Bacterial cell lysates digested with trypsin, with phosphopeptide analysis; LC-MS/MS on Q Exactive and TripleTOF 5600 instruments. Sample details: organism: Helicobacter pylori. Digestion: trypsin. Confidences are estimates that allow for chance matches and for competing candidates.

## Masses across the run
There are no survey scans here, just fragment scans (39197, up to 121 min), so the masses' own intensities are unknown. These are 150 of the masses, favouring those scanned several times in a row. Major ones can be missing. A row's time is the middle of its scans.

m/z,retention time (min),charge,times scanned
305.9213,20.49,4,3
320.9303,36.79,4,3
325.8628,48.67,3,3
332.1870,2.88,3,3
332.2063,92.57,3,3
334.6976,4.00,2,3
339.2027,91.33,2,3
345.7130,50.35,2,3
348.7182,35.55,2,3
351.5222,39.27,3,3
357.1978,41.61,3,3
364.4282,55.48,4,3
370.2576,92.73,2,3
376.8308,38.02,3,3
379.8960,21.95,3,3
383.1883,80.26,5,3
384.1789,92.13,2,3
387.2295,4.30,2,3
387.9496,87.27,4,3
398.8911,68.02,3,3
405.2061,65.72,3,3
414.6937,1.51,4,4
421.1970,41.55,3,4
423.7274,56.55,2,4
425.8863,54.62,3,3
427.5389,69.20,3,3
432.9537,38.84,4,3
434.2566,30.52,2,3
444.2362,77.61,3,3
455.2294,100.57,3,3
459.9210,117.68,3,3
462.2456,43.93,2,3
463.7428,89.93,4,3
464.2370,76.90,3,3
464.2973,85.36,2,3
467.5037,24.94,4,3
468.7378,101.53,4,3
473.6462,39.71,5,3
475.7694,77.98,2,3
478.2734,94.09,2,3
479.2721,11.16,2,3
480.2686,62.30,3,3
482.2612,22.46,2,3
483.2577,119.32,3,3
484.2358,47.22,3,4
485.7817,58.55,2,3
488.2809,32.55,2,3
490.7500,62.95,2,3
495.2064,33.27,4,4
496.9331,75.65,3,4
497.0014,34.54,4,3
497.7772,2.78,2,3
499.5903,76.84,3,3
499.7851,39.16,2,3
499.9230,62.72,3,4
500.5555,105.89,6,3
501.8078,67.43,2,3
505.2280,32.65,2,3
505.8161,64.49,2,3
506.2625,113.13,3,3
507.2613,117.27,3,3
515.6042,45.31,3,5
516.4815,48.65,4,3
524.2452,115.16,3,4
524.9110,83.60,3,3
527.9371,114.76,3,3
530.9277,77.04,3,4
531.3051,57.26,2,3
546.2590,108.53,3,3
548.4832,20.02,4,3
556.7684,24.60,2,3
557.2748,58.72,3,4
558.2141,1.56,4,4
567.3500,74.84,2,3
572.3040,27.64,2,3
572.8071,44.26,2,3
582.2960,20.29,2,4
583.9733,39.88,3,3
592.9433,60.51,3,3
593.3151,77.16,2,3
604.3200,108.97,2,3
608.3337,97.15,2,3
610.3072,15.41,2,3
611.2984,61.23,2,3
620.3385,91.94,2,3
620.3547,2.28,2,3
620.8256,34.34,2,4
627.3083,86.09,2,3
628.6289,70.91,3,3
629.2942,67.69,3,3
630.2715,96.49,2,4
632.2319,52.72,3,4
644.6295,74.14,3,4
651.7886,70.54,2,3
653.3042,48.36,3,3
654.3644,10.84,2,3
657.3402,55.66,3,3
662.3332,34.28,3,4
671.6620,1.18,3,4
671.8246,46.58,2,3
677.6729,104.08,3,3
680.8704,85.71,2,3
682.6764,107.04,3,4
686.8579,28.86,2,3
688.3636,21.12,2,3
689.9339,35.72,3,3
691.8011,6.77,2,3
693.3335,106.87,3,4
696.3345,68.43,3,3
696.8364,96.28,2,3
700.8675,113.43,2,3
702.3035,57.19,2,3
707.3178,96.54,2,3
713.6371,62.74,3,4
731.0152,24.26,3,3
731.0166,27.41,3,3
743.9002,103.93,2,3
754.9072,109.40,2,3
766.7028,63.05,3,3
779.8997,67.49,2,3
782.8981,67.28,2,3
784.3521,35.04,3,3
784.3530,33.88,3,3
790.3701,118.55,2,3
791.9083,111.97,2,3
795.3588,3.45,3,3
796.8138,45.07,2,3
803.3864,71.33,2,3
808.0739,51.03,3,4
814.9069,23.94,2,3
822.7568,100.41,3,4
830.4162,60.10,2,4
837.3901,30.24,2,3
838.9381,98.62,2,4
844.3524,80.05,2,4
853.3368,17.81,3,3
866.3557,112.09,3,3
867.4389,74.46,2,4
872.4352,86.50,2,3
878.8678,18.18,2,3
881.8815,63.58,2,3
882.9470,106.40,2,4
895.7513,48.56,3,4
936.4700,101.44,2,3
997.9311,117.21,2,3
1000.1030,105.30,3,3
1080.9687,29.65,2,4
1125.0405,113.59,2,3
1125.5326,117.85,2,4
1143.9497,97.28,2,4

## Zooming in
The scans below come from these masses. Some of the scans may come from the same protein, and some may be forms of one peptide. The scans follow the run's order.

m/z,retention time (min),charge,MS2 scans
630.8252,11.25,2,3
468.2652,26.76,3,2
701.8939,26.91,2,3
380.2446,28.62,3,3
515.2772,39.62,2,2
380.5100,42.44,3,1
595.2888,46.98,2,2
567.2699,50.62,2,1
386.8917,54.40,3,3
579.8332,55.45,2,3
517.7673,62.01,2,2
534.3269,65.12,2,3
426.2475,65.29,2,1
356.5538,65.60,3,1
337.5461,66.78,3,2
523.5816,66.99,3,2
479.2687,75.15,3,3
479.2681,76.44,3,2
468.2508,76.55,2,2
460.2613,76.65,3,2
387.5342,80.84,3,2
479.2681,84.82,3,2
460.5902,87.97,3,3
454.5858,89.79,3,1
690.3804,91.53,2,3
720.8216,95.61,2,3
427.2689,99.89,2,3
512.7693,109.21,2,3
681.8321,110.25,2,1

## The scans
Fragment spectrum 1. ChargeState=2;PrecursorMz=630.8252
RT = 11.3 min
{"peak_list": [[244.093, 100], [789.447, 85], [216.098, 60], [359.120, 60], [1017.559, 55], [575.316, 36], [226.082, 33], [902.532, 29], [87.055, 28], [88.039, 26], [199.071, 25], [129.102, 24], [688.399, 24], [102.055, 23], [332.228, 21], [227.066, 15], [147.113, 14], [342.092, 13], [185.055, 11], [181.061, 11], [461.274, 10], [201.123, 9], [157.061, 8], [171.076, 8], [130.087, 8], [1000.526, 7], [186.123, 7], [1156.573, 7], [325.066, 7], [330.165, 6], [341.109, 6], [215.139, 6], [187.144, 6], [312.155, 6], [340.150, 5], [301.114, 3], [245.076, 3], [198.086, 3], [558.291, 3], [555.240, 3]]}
Candidates:
1) NEDITINEGKK	0.99
Fragment ions: 87.055 a1, 88.039 immonium D, 102.055 immonium E, 129.102 y1-H2O, 130.087 y1-NH3, 147.113 y1, 186.123 internal GK, 187.144 internal IT-CO, 215.139 internal IT, 216.098 a2, 226.082 b2-H2O, 227.066 b2-NH3, 244.093 b2, 245.076 internal ED, 301.114 internal NEG, 312.155 internal DIT-H2O, 330.165 internal DIT, 332.228 y3, 341.109 b3-H2O, 342.092 b3-NH3, 359.120 b3, 461.274 y4, 555.240 b5-H2O, 558.291 y5-NH3, 575.316 y5, 688.399 y6, 789.447 y7, 902.532 y8, 1000.526 y9-NH3, 1017.559 y9

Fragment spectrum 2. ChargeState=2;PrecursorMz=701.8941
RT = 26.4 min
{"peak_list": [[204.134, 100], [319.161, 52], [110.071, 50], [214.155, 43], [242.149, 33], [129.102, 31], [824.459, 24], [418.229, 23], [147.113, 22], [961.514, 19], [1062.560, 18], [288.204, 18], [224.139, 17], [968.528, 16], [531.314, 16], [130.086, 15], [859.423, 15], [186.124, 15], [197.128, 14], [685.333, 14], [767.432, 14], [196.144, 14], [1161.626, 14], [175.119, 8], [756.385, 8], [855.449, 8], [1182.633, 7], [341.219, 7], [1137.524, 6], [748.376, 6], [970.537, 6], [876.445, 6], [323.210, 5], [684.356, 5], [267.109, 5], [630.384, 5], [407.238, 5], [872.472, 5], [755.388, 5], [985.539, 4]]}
Candidates:
1) QLVTHGHVLVDGK	0.99
Fragment ions: 110.071 immonium H, 129.102 y1-H2O, 130.086 y1-NH3, 147.113 y1, 186.124 y2-H2O, 204.134 y2, 214.155 a2, 224.139 b2-H2O, 242.149 b2, 319.161 y3, 323.210 b3-H2O, 341.219 b3, 407.238 internal GHVL, 418.229 y4, 531.314 y5, 630.384 y6, 755.388 b7-H2O, 756.385 b7-NH3, 767.432 y7, 824.459 y8, 855.449 b8-NH3, 872.472 b8, 961.514 y9, 968.528 b9-NH3, 985.539 b9, 1062.560 y10, 1161.626 y11, 1182.633 b11-NH3

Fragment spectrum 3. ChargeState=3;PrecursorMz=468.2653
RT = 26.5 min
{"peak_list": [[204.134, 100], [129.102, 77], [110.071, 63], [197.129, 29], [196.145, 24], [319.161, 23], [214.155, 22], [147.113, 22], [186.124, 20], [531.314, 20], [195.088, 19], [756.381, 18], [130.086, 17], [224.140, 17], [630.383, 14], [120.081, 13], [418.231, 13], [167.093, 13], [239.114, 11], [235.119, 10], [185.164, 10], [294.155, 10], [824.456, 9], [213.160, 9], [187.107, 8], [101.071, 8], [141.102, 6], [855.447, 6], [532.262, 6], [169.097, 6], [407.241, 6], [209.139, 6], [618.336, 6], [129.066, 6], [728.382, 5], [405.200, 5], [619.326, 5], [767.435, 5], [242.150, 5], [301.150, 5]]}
Same neutral mass as scan 2, in a different charge state and at about the same time. Recurring here: scan 2's y1, y2, y3, y4, y5, y6, y7 and y8.
Candidates:
1) QLVTHGHVLVDGK	0.99
Fragment ions: 101.071 a1, 110.071 immonium H, 129.102 y1-H2O, 130.086 y1-NH3, 147.113 y1, 167.093 internal HG-CO, 185.164 internal LV-CO, 186.124 y2-H2O, 187.107 y2-NH3, 195.088 internal HG, 204.134 y2, 213.160 internal LV, 214.155 a2, 224.140 b2-H2O, 239.114 internal TH, 242.150 b2, 294.155 internal GHV, 301.150 y3-H2O, 319.161 y3, 407.241 internal GHVL, 418.231 y4, 531.314 y5, 618.336 b6-H2O, 619.326 b6-NH3, 630.383 y6, 756.381 b7-NH3, 767.435 y7, 824.456 y8, 855.447 b8-NH3

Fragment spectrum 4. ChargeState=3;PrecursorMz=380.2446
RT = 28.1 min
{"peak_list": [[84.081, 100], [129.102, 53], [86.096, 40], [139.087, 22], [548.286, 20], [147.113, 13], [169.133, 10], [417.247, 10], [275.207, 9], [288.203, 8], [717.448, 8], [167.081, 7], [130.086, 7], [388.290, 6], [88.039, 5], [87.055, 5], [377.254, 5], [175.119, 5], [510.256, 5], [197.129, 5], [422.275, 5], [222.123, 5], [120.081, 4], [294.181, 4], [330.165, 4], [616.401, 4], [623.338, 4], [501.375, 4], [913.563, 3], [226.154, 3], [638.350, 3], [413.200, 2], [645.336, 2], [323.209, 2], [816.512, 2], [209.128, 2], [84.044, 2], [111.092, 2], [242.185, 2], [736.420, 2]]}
Candidates:
1) KPPVTDLIKK	0.99
Fragment ions: 84.081 immonium K-NH3, 86.096 immonium L/I, 88.039 immonium D, 129.102 y1-H2O, 130.086 y1-NH3, 147.113 y1, 209.128 b2-NH3, 226.154 b2, 275.207 y2, 294.181 internal PPV, 323.209 b3, 330.165 internal TDL, 388.290 y3, 413.200 internal PVTD, 422.275 b4, 501.375 y4, 510.256 internal PPVTD, 616.401 y5, 623.338 internal PPVTDL, 638.350 b6, 717.448 y6, 816.512 y7, 913.563 y8

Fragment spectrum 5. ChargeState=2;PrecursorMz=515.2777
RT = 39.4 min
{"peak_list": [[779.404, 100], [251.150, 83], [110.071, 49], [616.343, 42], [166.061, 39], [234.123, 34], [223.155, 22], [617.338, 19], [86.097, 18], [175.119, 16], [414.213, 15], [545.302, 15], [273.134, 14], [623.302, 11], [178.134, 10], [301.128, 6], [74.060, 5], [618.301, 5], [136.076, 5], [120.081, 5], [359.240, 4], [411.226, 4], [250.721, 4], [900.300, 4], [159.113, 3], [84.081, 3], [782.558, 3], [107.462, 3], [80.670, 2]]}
Candidates:
1) LHYAGELAR	0.99
Fragment ions: 86.097 immonium L/I, 110.071 immonium H, 136.076 immonium Y, 175.119 y1, 223.155 a2, 234.123 b4-H2O^2, 251.150 b2, 273.134 internal HY-CO, 301.128 internal HY, 359.240 y3, 414.213 b3, 545.302 y5, 616.343 y6, 779.404 y7

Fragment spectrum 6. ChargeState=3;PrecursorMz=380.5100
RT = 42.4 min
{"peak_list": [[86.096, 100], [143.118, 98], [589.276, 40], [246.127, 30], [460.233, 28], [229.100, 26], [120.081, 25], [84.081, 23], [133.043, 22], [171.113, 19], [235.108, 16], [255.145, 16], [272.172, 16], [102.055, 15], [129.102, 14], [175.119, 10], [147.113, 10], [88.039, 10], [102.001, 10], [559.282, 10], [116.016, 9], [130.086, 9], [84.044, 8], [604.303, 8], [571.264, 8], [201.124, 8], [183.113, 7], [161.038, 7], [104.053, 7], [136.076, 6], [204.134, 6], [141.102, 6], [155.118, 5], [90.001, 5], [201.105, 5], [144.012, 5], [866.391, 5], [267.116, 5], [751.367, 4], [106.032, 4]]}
Candidates:
1) C[Carbamidomethyl]LDFDRE[Carbamidomethyl]K	0.40
2) C[Carbamidomethyl]LDFD[Carbamidomethyl]REK	0.30
Too few site-determining ions to place the modification firmly.
Fragment ions for the first candidate: 84.081 immonium K-NH3, 86.096 immonium L/I, 88.039 immonium D, 120.081 immonium F, 129.102 y1-H2O, 130.086 y1-NH3, 133.043 a1, 147.113 y1, 246.127 a2, 604.303 y4, 751.367 y5, 866.391 y6

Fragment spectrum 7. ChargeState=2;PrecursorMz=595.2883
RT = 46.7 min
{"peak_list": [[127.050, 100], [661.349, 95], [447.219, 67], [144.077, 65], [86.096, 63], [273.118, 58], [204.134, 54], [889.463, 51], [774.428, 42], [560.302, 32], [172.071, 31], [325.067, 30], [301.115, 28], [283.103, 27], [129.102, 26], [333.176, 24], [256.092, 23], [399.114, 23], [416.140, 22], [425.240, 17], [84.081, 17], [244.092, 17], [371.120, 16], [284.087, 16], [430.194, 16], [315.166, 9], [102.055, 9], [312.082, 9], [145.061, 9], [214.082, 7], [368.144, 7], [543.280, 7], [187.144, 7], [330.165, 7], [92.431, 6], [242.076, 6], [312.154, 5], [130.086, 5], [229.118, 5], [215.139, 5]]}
Candidates:
1) [Carbamidomethyl]-NEDITINEGK	0.55
2) NE[Carbamidomethyl]DITINEGK	0.20
Too few site-determining ions to place the modification firmly.
Fragment ions for the first candidate: 84.081 immonium K-NH3, 86.096 immonium L/I, 102.055 immonium E, 129.102 y1-H2O, 130.086 y1-NH3, 144.077 a1, 172.071 b1, 187.144 internal IT-CO, 204.134 y2, 215.139 internal IT, 229.118 internal DI, 244.092 internal NE, 273.118 a2, 283.103 b2-H2O, 284.087 b2-NH3, 301.115 b2, 312.154 internal DIT-H2O, 315.166 y3-H2O, 330.165 internal DIT, 333.176 y3, 399.114 b3-NH3, 416.140 b3, 430.194 y4-NH3, 447.219 y4, 543.280 y5-NH3, 560.302 y5, 661.349 y6, 774.428 y7, 889.463 y8

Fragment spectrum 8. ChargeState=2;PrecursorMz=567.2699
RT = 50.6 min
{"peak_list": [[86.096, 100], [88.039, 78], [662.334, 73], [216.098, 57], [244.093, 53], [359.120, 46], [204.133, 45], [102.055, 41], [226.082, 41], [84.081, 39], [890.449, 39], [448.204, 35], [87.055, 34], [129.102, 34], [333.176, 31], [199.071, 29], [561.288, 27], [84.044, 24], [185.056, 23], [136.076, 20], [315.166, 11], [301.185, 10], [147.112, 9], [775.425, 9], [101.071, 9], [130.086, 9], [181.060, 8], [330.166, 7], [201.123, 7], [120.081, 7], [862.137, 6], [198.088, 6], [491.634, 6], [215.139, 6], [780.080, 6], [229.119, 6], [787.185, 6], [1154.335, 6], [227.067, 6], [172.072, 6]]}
Against scan 1, the neutral mass is about 127.11 Da lighter. Recurring here: that scan's b2, b3 and y1. Shifted by that mass: that scan's y5 to 448.204 (y4 here), y6 to 561.288 (y5 here), y7 to 662.334 (y6 here), y8 to 775.425 (y7 here), y9 to 890.449 (y8 here).
Candidates:
1) NEDITIN[Deamidated]EGK	0.99
Fragment ions: 84.044 immonium E-H2O, 84.081 immonium K-NH3, 86.096 immonium L/I, 87.055 a1, 88.039 immonium D, 102.055 immonium E, 129.102 y1-H2O, 130.086 y1-NH3, 147.112 y1, 201.123 internal DI-CO, 204.133 y2, 215.139 internal IT, 216.098 a2, 226.082 b2-H2O, 227.067 b2-NH3, 229.119 internal DI, 244.093 b2, 315.166 y3-H2O, 330.166 internal DIT, 333.176 y3, 359.120 b3, 448.204 y4, 561.288 y5, 662.334 y6, 775.425 y7, 890.449 y8

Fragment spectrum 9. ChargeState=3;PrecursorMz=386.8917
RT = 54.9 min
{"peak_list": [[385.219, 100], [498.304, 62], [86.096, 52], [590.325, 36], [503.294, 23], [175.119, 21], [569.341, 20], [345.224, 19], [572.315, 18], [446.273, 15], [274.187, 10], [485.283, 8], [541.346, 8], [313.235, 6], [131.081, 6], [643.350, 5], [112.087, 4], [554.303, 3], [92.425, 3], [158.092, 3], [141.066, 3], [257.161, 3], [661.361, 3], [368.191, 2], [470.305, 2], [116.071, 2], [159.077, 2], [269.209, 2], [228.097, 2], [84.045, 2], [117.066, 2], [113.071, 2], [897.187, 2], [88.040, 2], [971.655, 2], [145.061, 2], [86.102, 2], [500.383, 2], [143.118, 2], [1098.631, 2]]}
Candidates:
1) RLDIASGTAVR	0.99
Fragment ions: 86.096 immonium L/I, 88.040 immonium D, 112.087 immonium R-NH3, 117.066 internal SG-CO, 131.081 internal AS-CO, 141.066 internal AS-H2O, 145.061 internal SG, 158.092 y1-NH3, 159.077 internal AS, 175.119 y1, 257.161 y2-NH3, 274.187 y2, 345.224 y3, 368.191 b3-NH3, 385.219 b3, 446.273 y4, 470.305 a4, 485.283 y5-H2O, 498.304 b4, 503.294 y5, 541.346 a5, 569.341 b5, 572.315 y6-H2O, 590.325 y6, 643.350 y7-H2O, 661.361 y7

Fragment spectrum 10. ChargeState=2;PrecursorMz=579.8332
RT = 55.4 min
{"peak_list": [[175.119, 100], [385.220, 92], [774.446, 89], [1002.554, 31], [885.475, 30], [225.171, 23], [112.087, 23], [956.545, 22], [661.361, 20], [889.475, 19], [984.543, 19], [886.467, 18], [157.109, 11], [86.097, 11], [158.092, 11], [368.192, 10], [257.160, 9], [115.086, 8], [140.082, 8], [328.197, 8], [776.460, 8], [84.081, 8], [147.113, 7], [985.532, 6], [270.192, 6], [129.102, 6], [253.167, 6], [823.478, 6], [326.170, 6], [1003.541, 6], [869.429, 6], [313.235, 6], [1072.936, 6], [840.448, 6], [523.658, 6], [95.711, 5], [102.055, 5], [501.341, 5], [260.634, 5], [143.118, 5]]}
Same neutral mass as scan 9, in a different charge state. Shared peaks include scan 9's b3, y1 and y7.
Candidates:
1) RLDIASGTAVR	0.99
Fragment ions: 86.097 immonium L/I, 112.087 immonium R-NH3, 157.109 y1-H2O, 158.092 y1-NH3, 175.119 y1, 253.167 b2-NH3, 257.160 y2-NH3, 270.192 b2, 328.197 y3-NH3, 368.192 b3-NH3, 385.220 b3, 661.361 y7, 774.446 y8, 885.475 b9, 889.475 y9, 956.545 a10, 984.543 b10, 985.532 y10-NH3, 1002.554 y10

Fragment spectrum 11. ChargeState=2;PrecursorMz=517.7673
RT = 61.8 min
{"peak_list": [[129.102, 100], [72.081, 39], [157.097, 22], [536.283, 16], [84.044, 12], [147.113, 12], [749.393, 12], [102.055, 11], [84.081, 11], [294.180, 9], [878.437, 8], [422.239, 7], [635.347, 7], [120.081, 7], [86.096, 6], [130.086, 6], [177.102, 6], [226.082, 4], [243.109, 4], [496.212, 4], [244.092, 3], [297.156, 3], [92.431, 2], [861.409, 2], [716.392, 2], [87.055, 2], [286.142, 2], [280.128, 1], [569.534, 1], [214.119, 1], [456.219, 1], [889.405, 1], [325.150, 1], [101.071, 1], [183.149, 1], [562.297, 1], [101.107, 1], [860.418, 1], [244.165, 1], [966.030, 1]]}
Candidates:
1) GVENVNGAFK	0.99
Fragment ions: 72.081 immonium V, 84.044 immonium E-H2O, 84.081 immonium K-NH3, 87.055 immonium N, 101.107 immonium K, 102.055 immonium E, 120.081 immonium F, 129.102 a2, 130.086 y1-NH3, 147.113 y1, 157.097 b2, 214.119 internal NV, 226.082 internal EN-H2O, 243.109 internal NGA, 244.092 internal EN, 286.142 b3, 294.180 y2, 422.239 y4, 536.283 y5, 635.347 y6, 749.393 y7, 860.418 y8-H2O, 861.409 y8-NH3, 878.437 y8

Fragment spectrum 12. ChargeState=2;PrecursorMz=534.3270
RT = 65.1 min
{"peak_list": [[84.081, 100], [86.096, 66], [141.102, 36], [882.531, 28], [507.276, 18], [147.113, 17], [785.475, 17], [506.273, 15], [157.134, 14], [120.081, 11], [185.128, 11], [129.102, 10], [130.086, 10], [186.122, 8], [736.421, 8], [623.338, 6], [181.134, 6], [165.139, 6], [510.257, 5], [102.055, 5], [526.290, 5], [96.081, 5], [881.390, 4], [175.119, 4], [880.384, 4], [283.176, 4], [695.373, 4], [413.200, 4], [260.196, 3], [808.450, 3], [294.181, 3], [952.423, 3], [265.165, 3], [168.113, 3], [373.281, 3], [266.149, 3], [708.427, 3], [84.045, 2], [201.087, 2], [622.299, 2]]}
Candidates:
1) K[Carbamidomethyl]PPVTDLIK	0.50
2) [Carbamidomethyl]-KPPVTDLIK	0.40
Too few site-determining ions to place the modification firmly.
Fragment ions for the first candidate: 84.081 immonium K-NH3, 86.096 immonium L/I, 129.102 y1-H2O, 130.086 y1-NH3, 147.113 y1, 260.196 y2, 265.165 b2-H2O, 266.149 b2-NH3, 283.176 b2, 294.181 internal PPV, 373.281 y3, 413.200 internal PVTD, 510.257 internal PPVTD, 526.290 internal PVTDL, 623.338 internal PPVTDL, 695.373 b6, 785.475 y7, 808.450 b7, 882.531 y8

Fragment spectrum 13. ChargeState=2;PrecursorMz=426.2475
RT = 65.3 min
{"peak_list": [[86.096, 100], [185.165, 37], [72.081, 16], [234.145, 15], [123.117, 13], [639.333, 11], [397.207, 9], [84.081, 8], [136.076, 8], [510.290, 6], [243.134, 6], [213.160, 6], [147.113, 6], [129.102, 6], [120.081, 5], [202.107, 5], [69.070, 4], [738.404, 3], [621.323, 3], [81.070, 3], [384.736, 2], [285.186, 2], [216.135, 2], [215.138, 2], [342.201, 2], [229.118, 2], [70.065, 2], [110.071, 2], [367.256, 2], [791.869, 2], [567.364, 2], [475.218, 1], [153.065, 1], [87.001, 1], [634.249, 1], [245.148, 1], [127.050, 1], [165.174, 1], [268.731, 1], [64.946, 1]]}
Candidates:
1) IVELYSK	0.99
Fragment ions: 72.081 immonium V, 84.081 immonium K-NH3, 86.096 immonium L/I, 129.102 y1-H2O, 136.076 immonium Y, 147.113 y1, 185.165 a2, 213.160 b2, 215.138 internal EL-CO, 216.135 y2-H2O, 229.118 internal VE, 234.145 y2, 243.134 internal EL, 342.201 b3, 397.207 y3, 510.290 y4, 621.323 y5-H2O, 639.333 y5, 738.404 y6

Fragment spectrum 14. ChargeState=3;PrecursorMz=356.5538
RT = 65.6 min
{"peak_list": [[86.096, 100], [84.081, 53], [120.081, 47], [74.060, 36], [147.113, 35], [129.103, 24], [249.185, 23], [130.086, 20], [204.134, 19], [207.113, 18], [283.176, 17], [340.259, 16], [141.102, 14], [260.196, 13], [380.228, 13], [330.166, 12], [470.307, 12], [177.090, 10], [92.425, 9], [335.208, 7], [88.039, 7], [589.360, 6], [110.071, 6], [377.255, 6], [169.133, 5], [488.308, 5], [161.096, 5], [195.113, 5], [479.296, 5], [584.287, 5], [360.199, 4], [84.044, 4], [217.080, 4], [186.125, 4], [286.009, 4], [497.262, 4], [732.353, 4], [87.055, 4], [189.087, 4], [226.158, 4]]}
Candidates:
1) [Carbamidomethyl]-KPPVTDLIK	0.55
2) K[Carbamidomethyl]PPVTDLIK	0.35
Too few site-determining ions to place the modification firmly.
Fragment ions for the first candidate: 74.060 y1^2, 84.081 immonium K-NH3, 86.096 immonium L/I, 88.039 immonium D, 129.103 y1-H2O, 130.086 y1-NH3, 147.113 y1, 186.125 b1, 189.087 internal TD-CO, 195.113 internal PP, 217.080 internal TD, 260.196 y2, 283.176 b2, 330.166 internal TDL, 380.228 b3, 479.296 b4, 488.308 y4, 589.360 y5

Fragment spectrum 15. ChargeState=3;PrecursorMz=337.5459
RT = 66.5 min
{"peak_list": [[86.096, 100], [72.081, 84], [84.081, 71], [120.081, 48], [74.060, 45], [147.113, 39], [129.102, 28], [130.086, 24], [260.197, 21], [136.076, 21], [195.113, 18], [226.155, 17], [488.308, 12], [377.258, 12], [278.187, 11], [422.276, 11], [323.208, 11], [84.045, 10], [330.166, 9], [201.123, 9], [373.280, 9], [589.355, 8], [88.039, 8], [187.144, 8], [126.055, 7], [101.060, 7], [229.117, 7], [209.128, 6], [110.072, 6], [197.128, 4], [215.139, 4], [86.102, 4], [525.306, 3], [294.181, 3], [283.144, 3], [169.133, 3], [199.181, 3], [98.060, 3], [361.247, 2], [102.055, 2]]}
Against scan 4, this peptide measures about 128.10 Da lighter. The peaks in common include scan 4's b2, b3, b4 and y1. Shifted by that mass: scan 4's y3 to 260.197 (y2 here), y4 to 373.280 (y3 here), y5 to 488.308 (y4 here), y6 to 589.355 (y5 here).
Candidates:
1) KPPVTDLIK	0.99
Fragment ions: 72.081 immonium V, 74.060 y1^2, 84.081 immonium K-NH3, 86.096 immonium L/I, 88.039 immonium D, 129.102 y1-H2O, 130.086 y1-NH3, 147.113 y1, 169.133 internal PV-CO, 187.144 y3^2, 195.113 internal PP, 197.128 internal PV, 201.123 internal VT, 209.128 b2-NH3, 226.155 b2, 229.117 internal DL, 260.197 y2, 294.181 internal PPV, 323.208 b3, 330.166 internal TDL, 373.280 y3, 422.276 b4, 488.308 y4, 589.355 y5

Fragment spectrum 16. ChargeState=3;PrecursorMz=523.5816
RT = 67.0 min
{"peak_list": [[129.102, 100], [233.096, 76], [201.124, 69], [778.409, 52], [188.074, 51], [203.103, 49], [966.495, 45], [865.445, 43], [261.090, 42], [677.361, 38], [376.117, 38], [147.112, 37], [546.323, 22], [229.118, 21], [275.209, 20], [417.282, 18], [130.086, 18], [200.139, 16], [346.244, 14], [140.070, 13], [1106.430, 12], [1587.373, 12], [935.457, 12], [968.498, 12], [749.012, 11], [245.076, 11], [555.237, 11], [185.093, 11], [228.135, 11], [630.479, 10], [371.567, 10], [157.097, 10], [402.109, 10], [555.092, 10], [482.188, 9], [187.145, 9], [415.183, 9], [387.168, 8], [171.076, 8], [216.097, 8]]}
Candidates:
1) MEDLNTSTMEAAKK	0.99
Fragment ions: 129.102 y1-H2O, 130.086 y1-NH3, 147.112 y1, 200.139 internal AK, 201.124 internal DL-CO, 216.097 internal NT, 228.135 internal LN, 229.118 internal DL, 233.096 a2, 245.076 internal ED, 261.090 b2, 275.209 y2, 346.244 y3, 376.117 b3, 417.282 y4, 546.323 y5, 677.361 y6, 778.409 y7, 865.445 y8, 966.495 y9

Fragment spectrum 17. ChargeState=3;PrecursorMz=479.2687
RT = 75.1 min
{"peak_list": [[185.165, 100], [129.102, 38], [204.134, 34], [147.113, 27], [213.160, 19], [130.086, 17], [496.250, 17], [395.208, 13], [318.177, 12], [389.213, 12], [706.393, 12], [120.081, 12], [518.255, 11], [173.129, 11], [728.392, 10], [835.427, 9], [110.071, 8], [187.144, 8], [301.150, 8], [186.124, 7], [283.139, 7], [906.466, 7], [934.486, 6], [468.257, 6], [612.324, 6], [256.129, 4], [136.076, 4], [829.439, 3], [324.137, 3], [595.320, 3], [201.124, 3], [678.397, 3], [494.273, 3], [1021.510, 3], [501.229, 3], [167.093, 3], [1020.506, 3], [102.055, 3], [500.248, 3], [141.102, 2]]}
Candidates:
1) LVTVH[Carbamidomethyl]TPIEANGK	0.70
Fragment ions: 102.055 immonium E, 110.071 immonium H, 129.102 y1-H2O, 130.086 y1-NH3, 147.113 y1, 173.129 internal VT-CO, 185.165 a2, 186.124 y2-H2O, 201.124 internal VT, 204.134 y2, 213.160 b2, 301.150 y3-NH3, 318.177 y3, 389.213 y4, 494.273 internal VTVH[Carbamidomethyl], 496.250 internal TVH[Carbamidomethyl]T, 500.248 y5-H2O, 501.229 y5-NH3, 518.255 y5, 612.324 y11^2, 728.392 y7, 829.439 y8

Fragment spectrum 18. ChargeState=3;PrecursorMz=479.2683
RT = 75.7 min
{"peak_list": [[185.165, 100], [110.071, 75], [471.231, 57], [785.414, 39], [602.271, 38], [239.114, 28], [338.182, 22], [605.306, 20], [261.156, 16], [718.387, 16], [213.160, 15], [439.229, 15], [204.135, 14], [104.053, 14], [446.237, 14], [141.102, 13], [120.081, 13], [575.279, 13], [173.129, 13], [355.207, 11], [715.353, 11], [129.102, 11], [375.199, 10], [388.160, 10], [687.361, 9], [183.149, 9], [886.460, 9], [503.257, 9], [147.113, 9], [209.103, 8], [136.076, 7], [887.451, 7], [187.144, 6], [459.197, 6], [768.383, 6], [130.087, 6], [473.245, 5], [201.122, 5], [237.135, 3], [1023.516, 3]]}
Candidates: no confident match

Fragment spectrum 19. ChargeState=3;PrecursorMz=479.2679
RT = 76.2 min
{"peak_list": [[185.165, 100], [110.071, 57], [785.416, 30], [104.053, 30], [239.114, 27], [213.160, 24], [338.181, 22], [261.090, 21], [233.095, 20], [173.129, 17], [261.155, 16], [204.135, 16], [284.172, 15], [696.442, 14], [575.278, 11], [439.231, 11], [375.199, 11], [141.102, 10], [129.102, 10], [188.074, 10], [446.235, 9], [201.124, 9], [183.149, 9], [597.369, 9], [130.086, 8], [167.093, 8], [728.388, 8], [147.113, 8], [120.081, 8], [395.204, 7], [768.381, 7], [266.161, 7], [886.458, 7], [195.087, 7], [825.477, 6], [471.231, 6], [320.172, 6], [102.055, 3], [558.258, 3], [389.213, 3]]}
Candidates: no confident match

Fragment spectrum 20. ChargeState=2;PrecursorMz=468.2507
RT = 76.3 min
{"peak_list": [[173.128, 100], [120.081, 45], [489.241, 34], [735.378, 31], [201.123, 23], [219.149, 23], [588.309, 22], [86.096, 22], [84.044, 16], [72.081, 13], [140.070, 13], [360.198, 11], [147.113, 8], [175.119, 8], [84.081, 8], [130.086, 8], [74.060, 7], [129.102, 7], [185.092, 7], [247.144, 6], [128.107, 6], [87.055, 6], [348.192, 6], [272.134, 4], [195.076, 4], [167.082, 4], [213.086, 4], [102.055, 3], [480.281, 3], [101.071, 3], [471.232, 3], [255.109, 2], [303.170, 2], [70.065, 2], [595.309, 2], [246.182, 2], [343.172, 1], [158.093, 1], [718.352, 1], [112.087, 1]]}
Candidates:
1) SIFVEANR	0.99
Fragment ions: 72.081 immonium V, 84.044 immonium E-H2O, 86.096 immonium L/I, 87.055 immonium N, 102.055 immonium E, 112.087 immonium R-NH3, 120.081 immonium F, 158.093 y1-NH3, 173.128 a2, 175.119 y1, 201.123 b2, 219.149 internal FV-CO, 247.144 internal FV, 272.134 y2-NH3, 343.172 y3-NH3, 348.192 b3, 360.198 y3, 471.232 y4-H2O, 489.241 y4, 588.309 y5, 718.352 y6-NH3, 735.378 y6

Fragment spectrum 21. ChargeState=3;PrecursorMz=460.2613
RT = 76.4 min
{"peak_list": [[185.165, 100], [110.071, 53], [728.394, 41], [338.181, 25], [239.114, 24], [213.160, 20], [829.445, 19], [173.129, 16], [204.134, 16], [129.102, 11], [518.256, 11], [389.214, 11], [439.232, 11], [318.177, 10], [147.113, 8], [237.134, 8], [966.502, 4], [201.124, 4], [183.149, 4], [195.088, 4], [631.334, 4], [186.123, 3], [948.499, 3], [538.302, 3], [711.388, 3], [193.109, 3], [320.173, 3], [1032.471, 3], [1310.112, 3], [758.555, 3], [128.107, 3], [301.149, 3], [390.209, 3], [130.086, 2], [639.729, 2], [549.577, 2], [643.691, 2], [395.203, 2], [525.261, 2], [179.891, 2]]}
Candidates:
1) LVTVHTPIEANGK	0.99
Fragment ions: 110.071 immonium H, 129.102 y1-H2O, 130.086 y1-NH3, 147.113 y1, 173.129 internal VT-CO, 185.165 a2, 186.123 y2-H2O, 201.124 internal VT, 204.134 y2, 213.160 b2, 237.134 internal VH, 239.114 internal HT, 301.149 y3-NH3, 318.177 y3, 320.173 internal TVH-H2O, 338.181 internal TVH, 389.214 y4, 439.232 internal TVHT, 518.256 y5, 728.394 y7, 829.445 y8, 948.499 y9-H2O, 966.502 y9

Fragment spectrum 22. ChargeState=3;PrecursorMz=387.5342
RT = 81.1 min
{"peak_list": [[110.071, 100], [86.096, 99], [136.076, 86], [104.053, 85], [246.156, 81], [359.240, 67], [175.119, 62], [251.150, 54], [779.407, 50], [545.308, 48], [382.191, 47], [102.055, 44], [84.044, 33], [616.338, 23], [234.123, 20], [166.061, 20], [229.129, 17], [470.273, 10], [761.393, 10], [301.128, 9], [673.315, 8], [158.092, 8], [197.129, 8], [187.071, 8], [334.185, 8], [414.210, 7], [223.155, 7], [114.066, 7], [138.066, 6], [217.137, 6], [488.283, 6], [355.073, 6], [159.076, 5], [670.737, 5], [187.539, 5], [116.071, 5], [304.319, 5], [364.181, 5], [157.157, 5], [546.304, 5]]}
Compared with scan 5, this peptide measures about 131.04 Da heavier. Shared peaks include that scan's y1, y3, y5, y6 and y7. Shifted by that mass: that scan's b2 to 382.191 (b3 here).
Candidates:
1) MLHYAGELAR	0.99
Fragment ions: 84.044 immonium E-H2O, 86.096 immonium L/I, 102.055 immonium E, 104.053 immonium M, 110.071 immonium H, 136.076 immonium Y, 158.092 y1-NH3, 159.076 internal GE-CO, 175.119 y1, 187.071 internal GE, 217.137 a2, 223.155 internal LH-CO, 229.129 y2-NH3, 246.156 y2, 251.150 internal LH, 301.128 internal HY, 359.240 y3, 364.181 b3-H2O, 382.191 b3, 470.273 y4-H2O, 488.283 y4, 545.308 y5, 616.338 y6, 673.315 b6, 761.393 y7-H2O, 779.407 y7

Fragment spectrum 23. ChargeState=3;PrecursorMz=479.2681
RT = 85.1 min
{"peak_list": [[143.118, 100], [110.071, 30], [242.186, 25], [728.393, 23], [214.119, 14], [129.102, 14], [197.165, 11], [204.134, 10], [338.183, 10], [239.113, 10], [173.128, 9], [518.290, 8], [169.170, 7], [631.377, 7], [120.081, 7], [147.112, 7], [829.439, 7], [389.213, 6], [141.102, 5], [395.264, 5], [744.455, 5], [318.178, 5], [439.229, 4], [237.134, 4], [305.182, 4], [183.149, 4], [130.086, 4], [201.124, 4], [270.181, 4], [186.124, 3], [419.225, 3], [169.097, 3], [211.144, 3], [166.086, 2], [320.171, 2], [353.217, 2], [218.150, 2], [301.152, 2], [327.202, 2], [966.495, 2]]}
Compared with scan 21, this peptide measures about 57.02 Da heavier. The peaks in common include that scan's y1, y2, y3, y4, y7, y8 and y9. Moved by the same mass: that scan's b2 to 270.181.
Candidates:
1) [Carbamidomethyl]-LVTVHTPIEANGK	0.75
Fragment ions: 110.071 immonium H, 129.102 y1-H2O, 130.086 y1-NH3, 143.118 a1, 147.112 y1, 173.128 internal VT-CO, 183.149 internal PI-CO, 186.124 y2-H2O, 201.124 internal VT, 204.134 y2, 211.144 internal PI, 237.134 internal VH, 239.113 internal HT, 242.186 a2, 270.181 b2, 301.152 y3-NH3, 318.178 y3, 320.171 internal TVH-H2O, 338.183 internal TVH, 353.217 b3-H2O, 389.213 y4, 439.229 internal TVHT, 728.393 y7, 829.439 y8, 966.495 y9

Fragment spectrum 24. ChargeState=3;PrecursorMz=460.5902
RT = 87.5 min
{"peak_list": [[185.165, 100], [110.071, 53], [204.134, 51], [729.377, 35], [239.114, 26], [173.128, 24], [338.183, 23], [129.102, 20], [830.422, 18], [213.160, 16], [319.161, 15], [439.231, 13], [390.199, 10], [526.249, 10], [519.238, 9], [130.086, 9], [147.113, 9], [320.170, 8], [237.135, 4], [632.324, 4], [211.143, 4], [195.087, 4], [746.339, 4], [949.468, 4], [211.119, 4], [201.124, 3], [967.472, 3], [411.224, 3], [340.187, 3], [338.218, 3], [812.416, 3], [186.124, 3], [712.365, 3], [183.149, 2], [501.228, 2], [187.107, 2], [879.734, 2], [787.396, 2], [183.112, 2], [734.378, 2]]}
Against scan 21, the neutral mass is about 0.99 Da heavier. Recurring here: that scan's b2, y1 and y2. Shifted by that mass: scan 21's y3 to 319.161, y4 to 390.199, y5 to 519.238, y7 to 729.377, y8 to 830.422.
Candidates:
1) LVTVHTPIEAN[Deamidated]GK	0.99
Fragment ions: 110.071 immonium H, 129.102 y1-H2O, 130.086 y1-NH3, 147.113 y1, 173.128 internal VT-CO, 183.112 internal VT-H2O, 183.149 internal PI-CO, 185.165 a2, 186.124 y2-H2O, 187.107 y2-NH3, 201.124 internal VT, 204.134 y2, 211.119 internal HT-CO, 211.143 internal PI, 213.160 b2, 237.135 internal VH, 239.114 internal HT, 319.161 y3, 320.170 internal TVH-H2O, 338.183 internal TVH, 340.187 internal PIE, 390.199 y4, 411.224 internal PIEA, 439.231 internal TVHT, 501.228 y5-H2O, 519.238 y5, 526.249 internal PIEAN[Deamidated], 632.324 y6, 729.377 y7, 812.416 y8-H2O, 830.422 y8, 949.468 y9-H2O

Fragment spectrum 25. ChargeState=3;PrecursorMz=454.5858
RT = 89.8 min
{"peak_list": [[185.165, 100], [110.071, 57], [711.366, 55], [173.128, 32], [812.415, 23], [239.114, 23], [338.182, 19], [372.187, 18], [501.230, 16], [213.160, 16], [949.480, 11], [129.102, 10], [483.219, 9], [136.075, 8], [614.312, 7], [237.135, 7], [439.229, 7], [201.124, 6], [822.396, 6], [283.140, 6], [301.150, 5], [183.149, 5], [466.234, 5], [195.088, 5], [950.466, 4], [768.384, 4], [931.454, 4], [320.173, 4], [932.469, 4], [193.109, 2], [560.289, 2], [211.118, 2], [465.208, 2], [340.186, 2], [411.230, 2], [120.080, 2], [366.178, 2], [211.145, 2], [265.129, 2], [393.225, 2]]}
Relative to scan 21, this peptide measures about 17.03 Da lighter. Shared peaks include scan 21's b2. Moved by the same mass: scan 21's y3 to 301.150, y4 to 372.187, y5 to 501.230, y7 to 711.366, y8 to 812.415.
Candidates:
1) LVTVHTPIEAN[Ammonia-loss]GK	0.75
Fragment ions: 110.071 immonium H, 129.102 y1-H2O, 173.128 internal VT-CO, 183.149 internal PI-CO, 185.165 a2, 201.124 internal VT, 211.118 internal HT-CO, 211.145 internal PI, 213.160 b2, 237.135 internal VH, 239.114 internal HT, 283.140 y3-H2O, 301.150 y3, 320.173 internal TVH-H2O, 338.182 internal TVH, 340.186 internal PIE, 372.187 y4, 439.229 internal TVHT, 466.234 y9-H2O^2, 483.219 y5-H2O, 501.230 y5, 614.312 y6, 711.366 y7, 812.415 y8, 931.454 y9-H2O, 949.480 y9

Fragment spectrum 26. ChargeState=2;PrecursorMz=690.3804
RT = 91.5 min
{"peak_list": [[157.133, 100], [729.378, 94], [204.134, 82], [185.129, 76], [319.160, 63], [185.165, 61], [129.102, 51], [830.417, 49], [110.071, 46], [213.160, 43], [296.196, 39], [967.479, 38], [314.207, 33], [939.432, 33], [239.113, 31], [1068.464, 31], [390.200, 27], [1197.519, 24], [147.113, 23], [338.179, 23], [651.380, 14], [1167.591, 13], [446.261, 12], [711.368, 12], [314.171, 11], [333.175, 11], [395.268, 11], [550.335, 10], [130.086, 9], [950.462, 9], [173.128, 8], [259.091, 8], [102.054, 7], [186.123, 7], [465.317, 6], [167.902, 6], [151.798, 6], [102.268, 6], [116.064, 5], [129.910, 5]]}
The same neutral mass as scan 24, at another charge, but 4 min later. Recurring here: scan 24's b2, y1, y2, y3, y4, y7 and y8.
Candidates:
1) LVTVHTPIEAN[Deamidated]GK	0.99
Fragment ions: 102.054 immonium E, 110.071 immonium H, 129.102 y1-H2O, 130.086 y1-NH3, 147.113 y1, 185.165 a2, 186.123 y2-H2O, 204.134 y2, 213.160 b2, 239.113 internal HT, 296.196 b3-H2O, 314.171 internal IEA, 314.207 b3, 319.160 y3, 338.179 internal TVH, 390.200 y4, 395.268 b4-H2O, 550.335 b5, 651.380 b6, 711.368 y7-H2O, 729.378 y7, 830.417 y8, 950.462 y9-NH3, 967.479 y9, 1167.591 y11

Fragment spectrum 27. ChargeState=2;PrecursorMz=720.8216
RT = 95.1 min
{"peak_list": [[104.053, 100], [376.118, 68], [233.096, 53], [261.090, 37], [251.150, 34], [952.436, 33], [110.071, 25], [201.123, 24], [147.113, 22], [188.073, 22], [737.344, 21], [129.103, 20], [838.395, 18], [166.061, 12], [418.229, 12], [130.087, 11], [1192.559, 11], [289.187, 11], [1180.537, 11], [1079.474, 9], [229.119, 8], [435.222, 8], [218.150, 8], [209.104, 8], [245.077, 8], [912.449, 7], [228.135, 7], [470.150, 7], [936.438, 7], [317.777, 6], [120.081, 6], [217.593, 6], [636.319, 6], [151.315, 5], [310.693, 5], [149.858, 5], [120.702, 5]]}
Relative to scan 16, this peptide measures about 128.09 Da lighter. Recurring here: that scan's b2, b3 and y1. Moved by the same mass: scan 16's y3 to 218.150 (y2 here), y4 to 289.187 (y3 here), y5 to 418.229 (y4 here), y8 to 737.344 (y7 here), y9 to 838.395 (y8 here).
Candidates:
1) MEDLNTSTMEAAK	0.99
Fragment ions: 104.053 immonium M, 129.103 y1-H2O, 130.087 y1-NH3, 147.113 y1, 201.123 y2-NH3, 218.150 y2, 228.135 internal LN, 229.119 internal DL, 233.096 a2, 245.077 internal ED, 261.090 b2, 289.187 y3, 376.118 b3, 418.229 y4, 737.344 y7, 838.395 y8, 952.436 y9, 1180.537 y11

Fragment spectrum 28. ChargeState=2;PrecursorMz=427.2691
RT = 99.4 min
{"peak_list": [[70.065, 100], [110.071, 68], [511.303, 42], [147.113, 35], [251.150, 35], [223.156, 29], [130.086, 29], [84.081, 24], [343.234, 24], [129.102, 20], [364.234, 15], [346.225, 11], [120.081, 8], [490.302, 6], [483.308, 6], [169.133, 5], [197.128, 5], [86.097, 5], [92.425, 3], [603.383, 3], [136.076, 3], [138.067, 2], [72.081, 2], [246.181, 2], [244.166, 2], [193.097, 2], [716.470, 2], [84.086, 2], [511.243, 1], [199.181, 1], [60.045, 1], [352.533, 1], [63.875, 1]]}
Candidates:
1) HLIFPVK	0.99
Fragment ions: 70.065 immonium P, 72.081 immonium V, 84.081 immonium K-NH3, 86.097 immonium L/I, 110.071 immonium H, 120.081 immonium F, 129.102 y1-H2O, 130.086 y1-NH3, 147.113 y1, 169.133 internal PV-CO, 197.128 internal PV, 223.156 a2, 246.181 y2, 251.150 b2, 343.234 y3, 346.225 b3-H2O, 364.234 b3, 483.308 a4, 490.302 y4, 511.303 b4, 603.383 y5, 716.470 y6

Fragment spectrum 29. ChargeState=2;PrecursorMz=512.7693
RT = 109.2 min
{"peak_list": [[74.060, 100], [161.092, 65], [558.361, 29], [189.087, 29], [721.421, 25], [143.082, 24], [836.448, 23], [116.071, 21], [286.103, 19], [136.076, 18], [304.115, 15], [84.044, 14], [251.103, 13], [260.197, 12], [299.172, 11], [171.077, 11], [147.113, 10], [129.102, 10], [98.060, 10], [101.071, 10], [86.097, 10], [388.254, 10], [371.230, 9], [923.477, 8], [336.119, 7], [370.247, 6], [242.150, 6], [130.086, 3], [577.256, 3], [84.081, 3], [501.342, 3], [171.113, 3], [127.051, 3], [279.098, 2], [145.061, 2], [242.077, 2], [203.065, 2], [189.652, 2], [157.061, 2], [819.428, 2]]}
Candidates:
1) TSDYGLQLK	0.99
Fragment ions: 74.060 a1, 84.044 immonium Q-NH3, 84.081 immonium K-NH3, 86.097 immonium L/I, 101.071 immonium Q, 129.102 y1-H2O, 130.086 y1-NH3, 136.076 immonium Y, 147.113 y1, 161.092 a2, 171.077 b2-H2O, 171.113 internal GL, 189.087 b2, 203.065 internal SD, 242.150 internal LQ, 251.103 internal DY-CO, 260.197 y2, 279.098 internal DY, 286.103 b3-H2O, 299.172 internal GLQ, 304.115 b3, 336.119 internal DYG, 370.247 y3-H2O, 371.230 y3-NH3, 388.254 y3, 501.342 y4, 558.361 y5, 721.421 y6, 819.428 y7-NH3, 836.448 y7, 923.477 y8

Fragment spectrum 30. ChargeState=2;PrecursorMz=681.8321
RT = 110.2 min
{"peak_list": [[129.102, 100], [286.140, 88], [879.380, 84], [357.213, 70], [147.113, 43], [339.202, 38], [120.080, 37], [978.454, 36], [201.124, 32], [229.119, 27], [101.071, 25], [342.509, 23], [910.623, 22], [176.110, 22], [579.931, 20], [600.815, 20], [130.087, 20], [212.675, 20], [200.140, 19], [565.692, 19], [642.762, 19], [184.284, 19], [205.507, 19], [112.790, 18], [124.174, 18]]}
Candidates:
1) IDGVVC[Carbamidomethyl]ESLENK	0.90
Fragment ions: 129.102 y1-H2O, 130.087 y1-NH3, 147.113 y1, 201.124 a2, 229.119 b2, 286.140 b3, 879.380 y7, 978.454 y8

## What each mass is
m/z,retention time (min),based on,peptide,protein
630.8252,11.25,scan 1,NEDITINEGKK,ureA
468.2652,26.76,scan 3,QLVTHGHVLVDGK,rpsD
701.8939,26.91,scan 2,QLVTHGHVLVDGK,rpsD
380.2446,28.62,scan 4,KPPVTDLIKK,rplK
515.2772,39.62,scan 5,LHYAGELAR,ureA
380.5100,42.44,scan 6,C[Carbamidomethyl]LDFDRE[Carbamidomethyl]K (only a guess),"ureA, if the peptide is right"
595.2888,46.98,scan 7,[Carbamidomethyl]-NEDITINEGK (uncertain),"ureA, if the peptide is right"
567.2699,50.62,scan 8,NEDITIN[Deamidated]EGK,ureA
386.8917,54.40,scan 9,RLDIASGTAVR,ureA
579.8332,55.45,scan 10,RLDIASGTAVR,ureA
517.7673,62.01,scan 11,GVENVNGAFK,rplY
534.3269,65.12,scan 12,K[Carbamidomethyl]PPVTDLIK (site uncertain),rplK
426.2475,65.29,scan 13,IVELYSK,rpsD
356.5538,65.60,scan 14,[Carbamidomethyl]-KPPVTDLIK (site uncertain),rplK
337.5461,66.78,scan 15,KPPVTDLIK,rplK
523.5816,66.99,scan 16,MEDLNTSTMEAAKK,rplK
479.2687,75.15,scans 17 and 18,LVTVH[Carbamidomethyl]TPIEANGK (uncertain),"ureA, if the peptide is right"
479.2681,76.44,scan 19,unknown,-
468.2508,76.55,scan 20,SIFVEANR,rpsD
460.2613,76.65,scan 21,LVTVHTPIEANGK,ureA
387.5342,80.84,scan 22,MLHYAGELAR,ureA
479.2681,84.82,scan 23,[Carbamidomethyl]-LVTVHTPIEANGK (uncertain),"ureA, if the peptide is right"
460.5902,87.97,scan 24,LVTVHTPIEAN[Deamidated]GK,ureA
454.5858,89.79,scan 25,LVTVHTPIEAN[Ammonia-loss]GK (uncertain),"ureA, if the peptide is right"
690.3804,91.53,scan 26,LVTVHTPIEAN[Deamidated]GK,ureA
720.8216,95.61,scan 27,MEDLNTSTMEAAK,rplK
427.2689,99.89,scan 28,HLIFPVK,rplY
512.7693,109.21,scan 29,TSDYGLQLK,rpsD
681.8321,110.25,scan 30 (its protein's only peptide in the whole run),IDGVVC[Carbamidomethyl]ESLENK,Bifunctional diaminohydroxyphosphoribosylaminopyrimidine deaminase/5-amino-6-(5-phosphoribosylamino)uracil reductase (A0A7K1NZM8) (rests on one peptide)

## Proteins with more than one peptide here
- Scans 1, 5, 8, 9, 10, 21, 22, 24 and 26: 6 peptides of Urease subunit alpha (ureA, Q9ZMZ4). These scans cover residues 12-21, 93-105, 115-125 and 165-175 of its 238 residues. Scans 6, 7, 17, 23 and 25 may belong here too.
- Scans 2, 3, 13, 20 and 29: 4 peptides of Small ribosomal subunit protein uS4 (rpsD, Q9ZJT4). These scans cover residues 50-58, 76-83, 118-130 and 202-208 of its 208 residues.
- Scans 4, 12, 14, 15, 16 and 27: 4 peptides of Large ribosomal subunit protein uL11 (rplK, P66052). These scans cover residues 72-81 and 113-126 of its 141 residues.
- Scans 11 and 28: 2 peptides of Large ribosomal subunit protein bL25 (rplY, A0A086RRN4). These scans cover residues 32-41 and 54-60 of its 178 residues.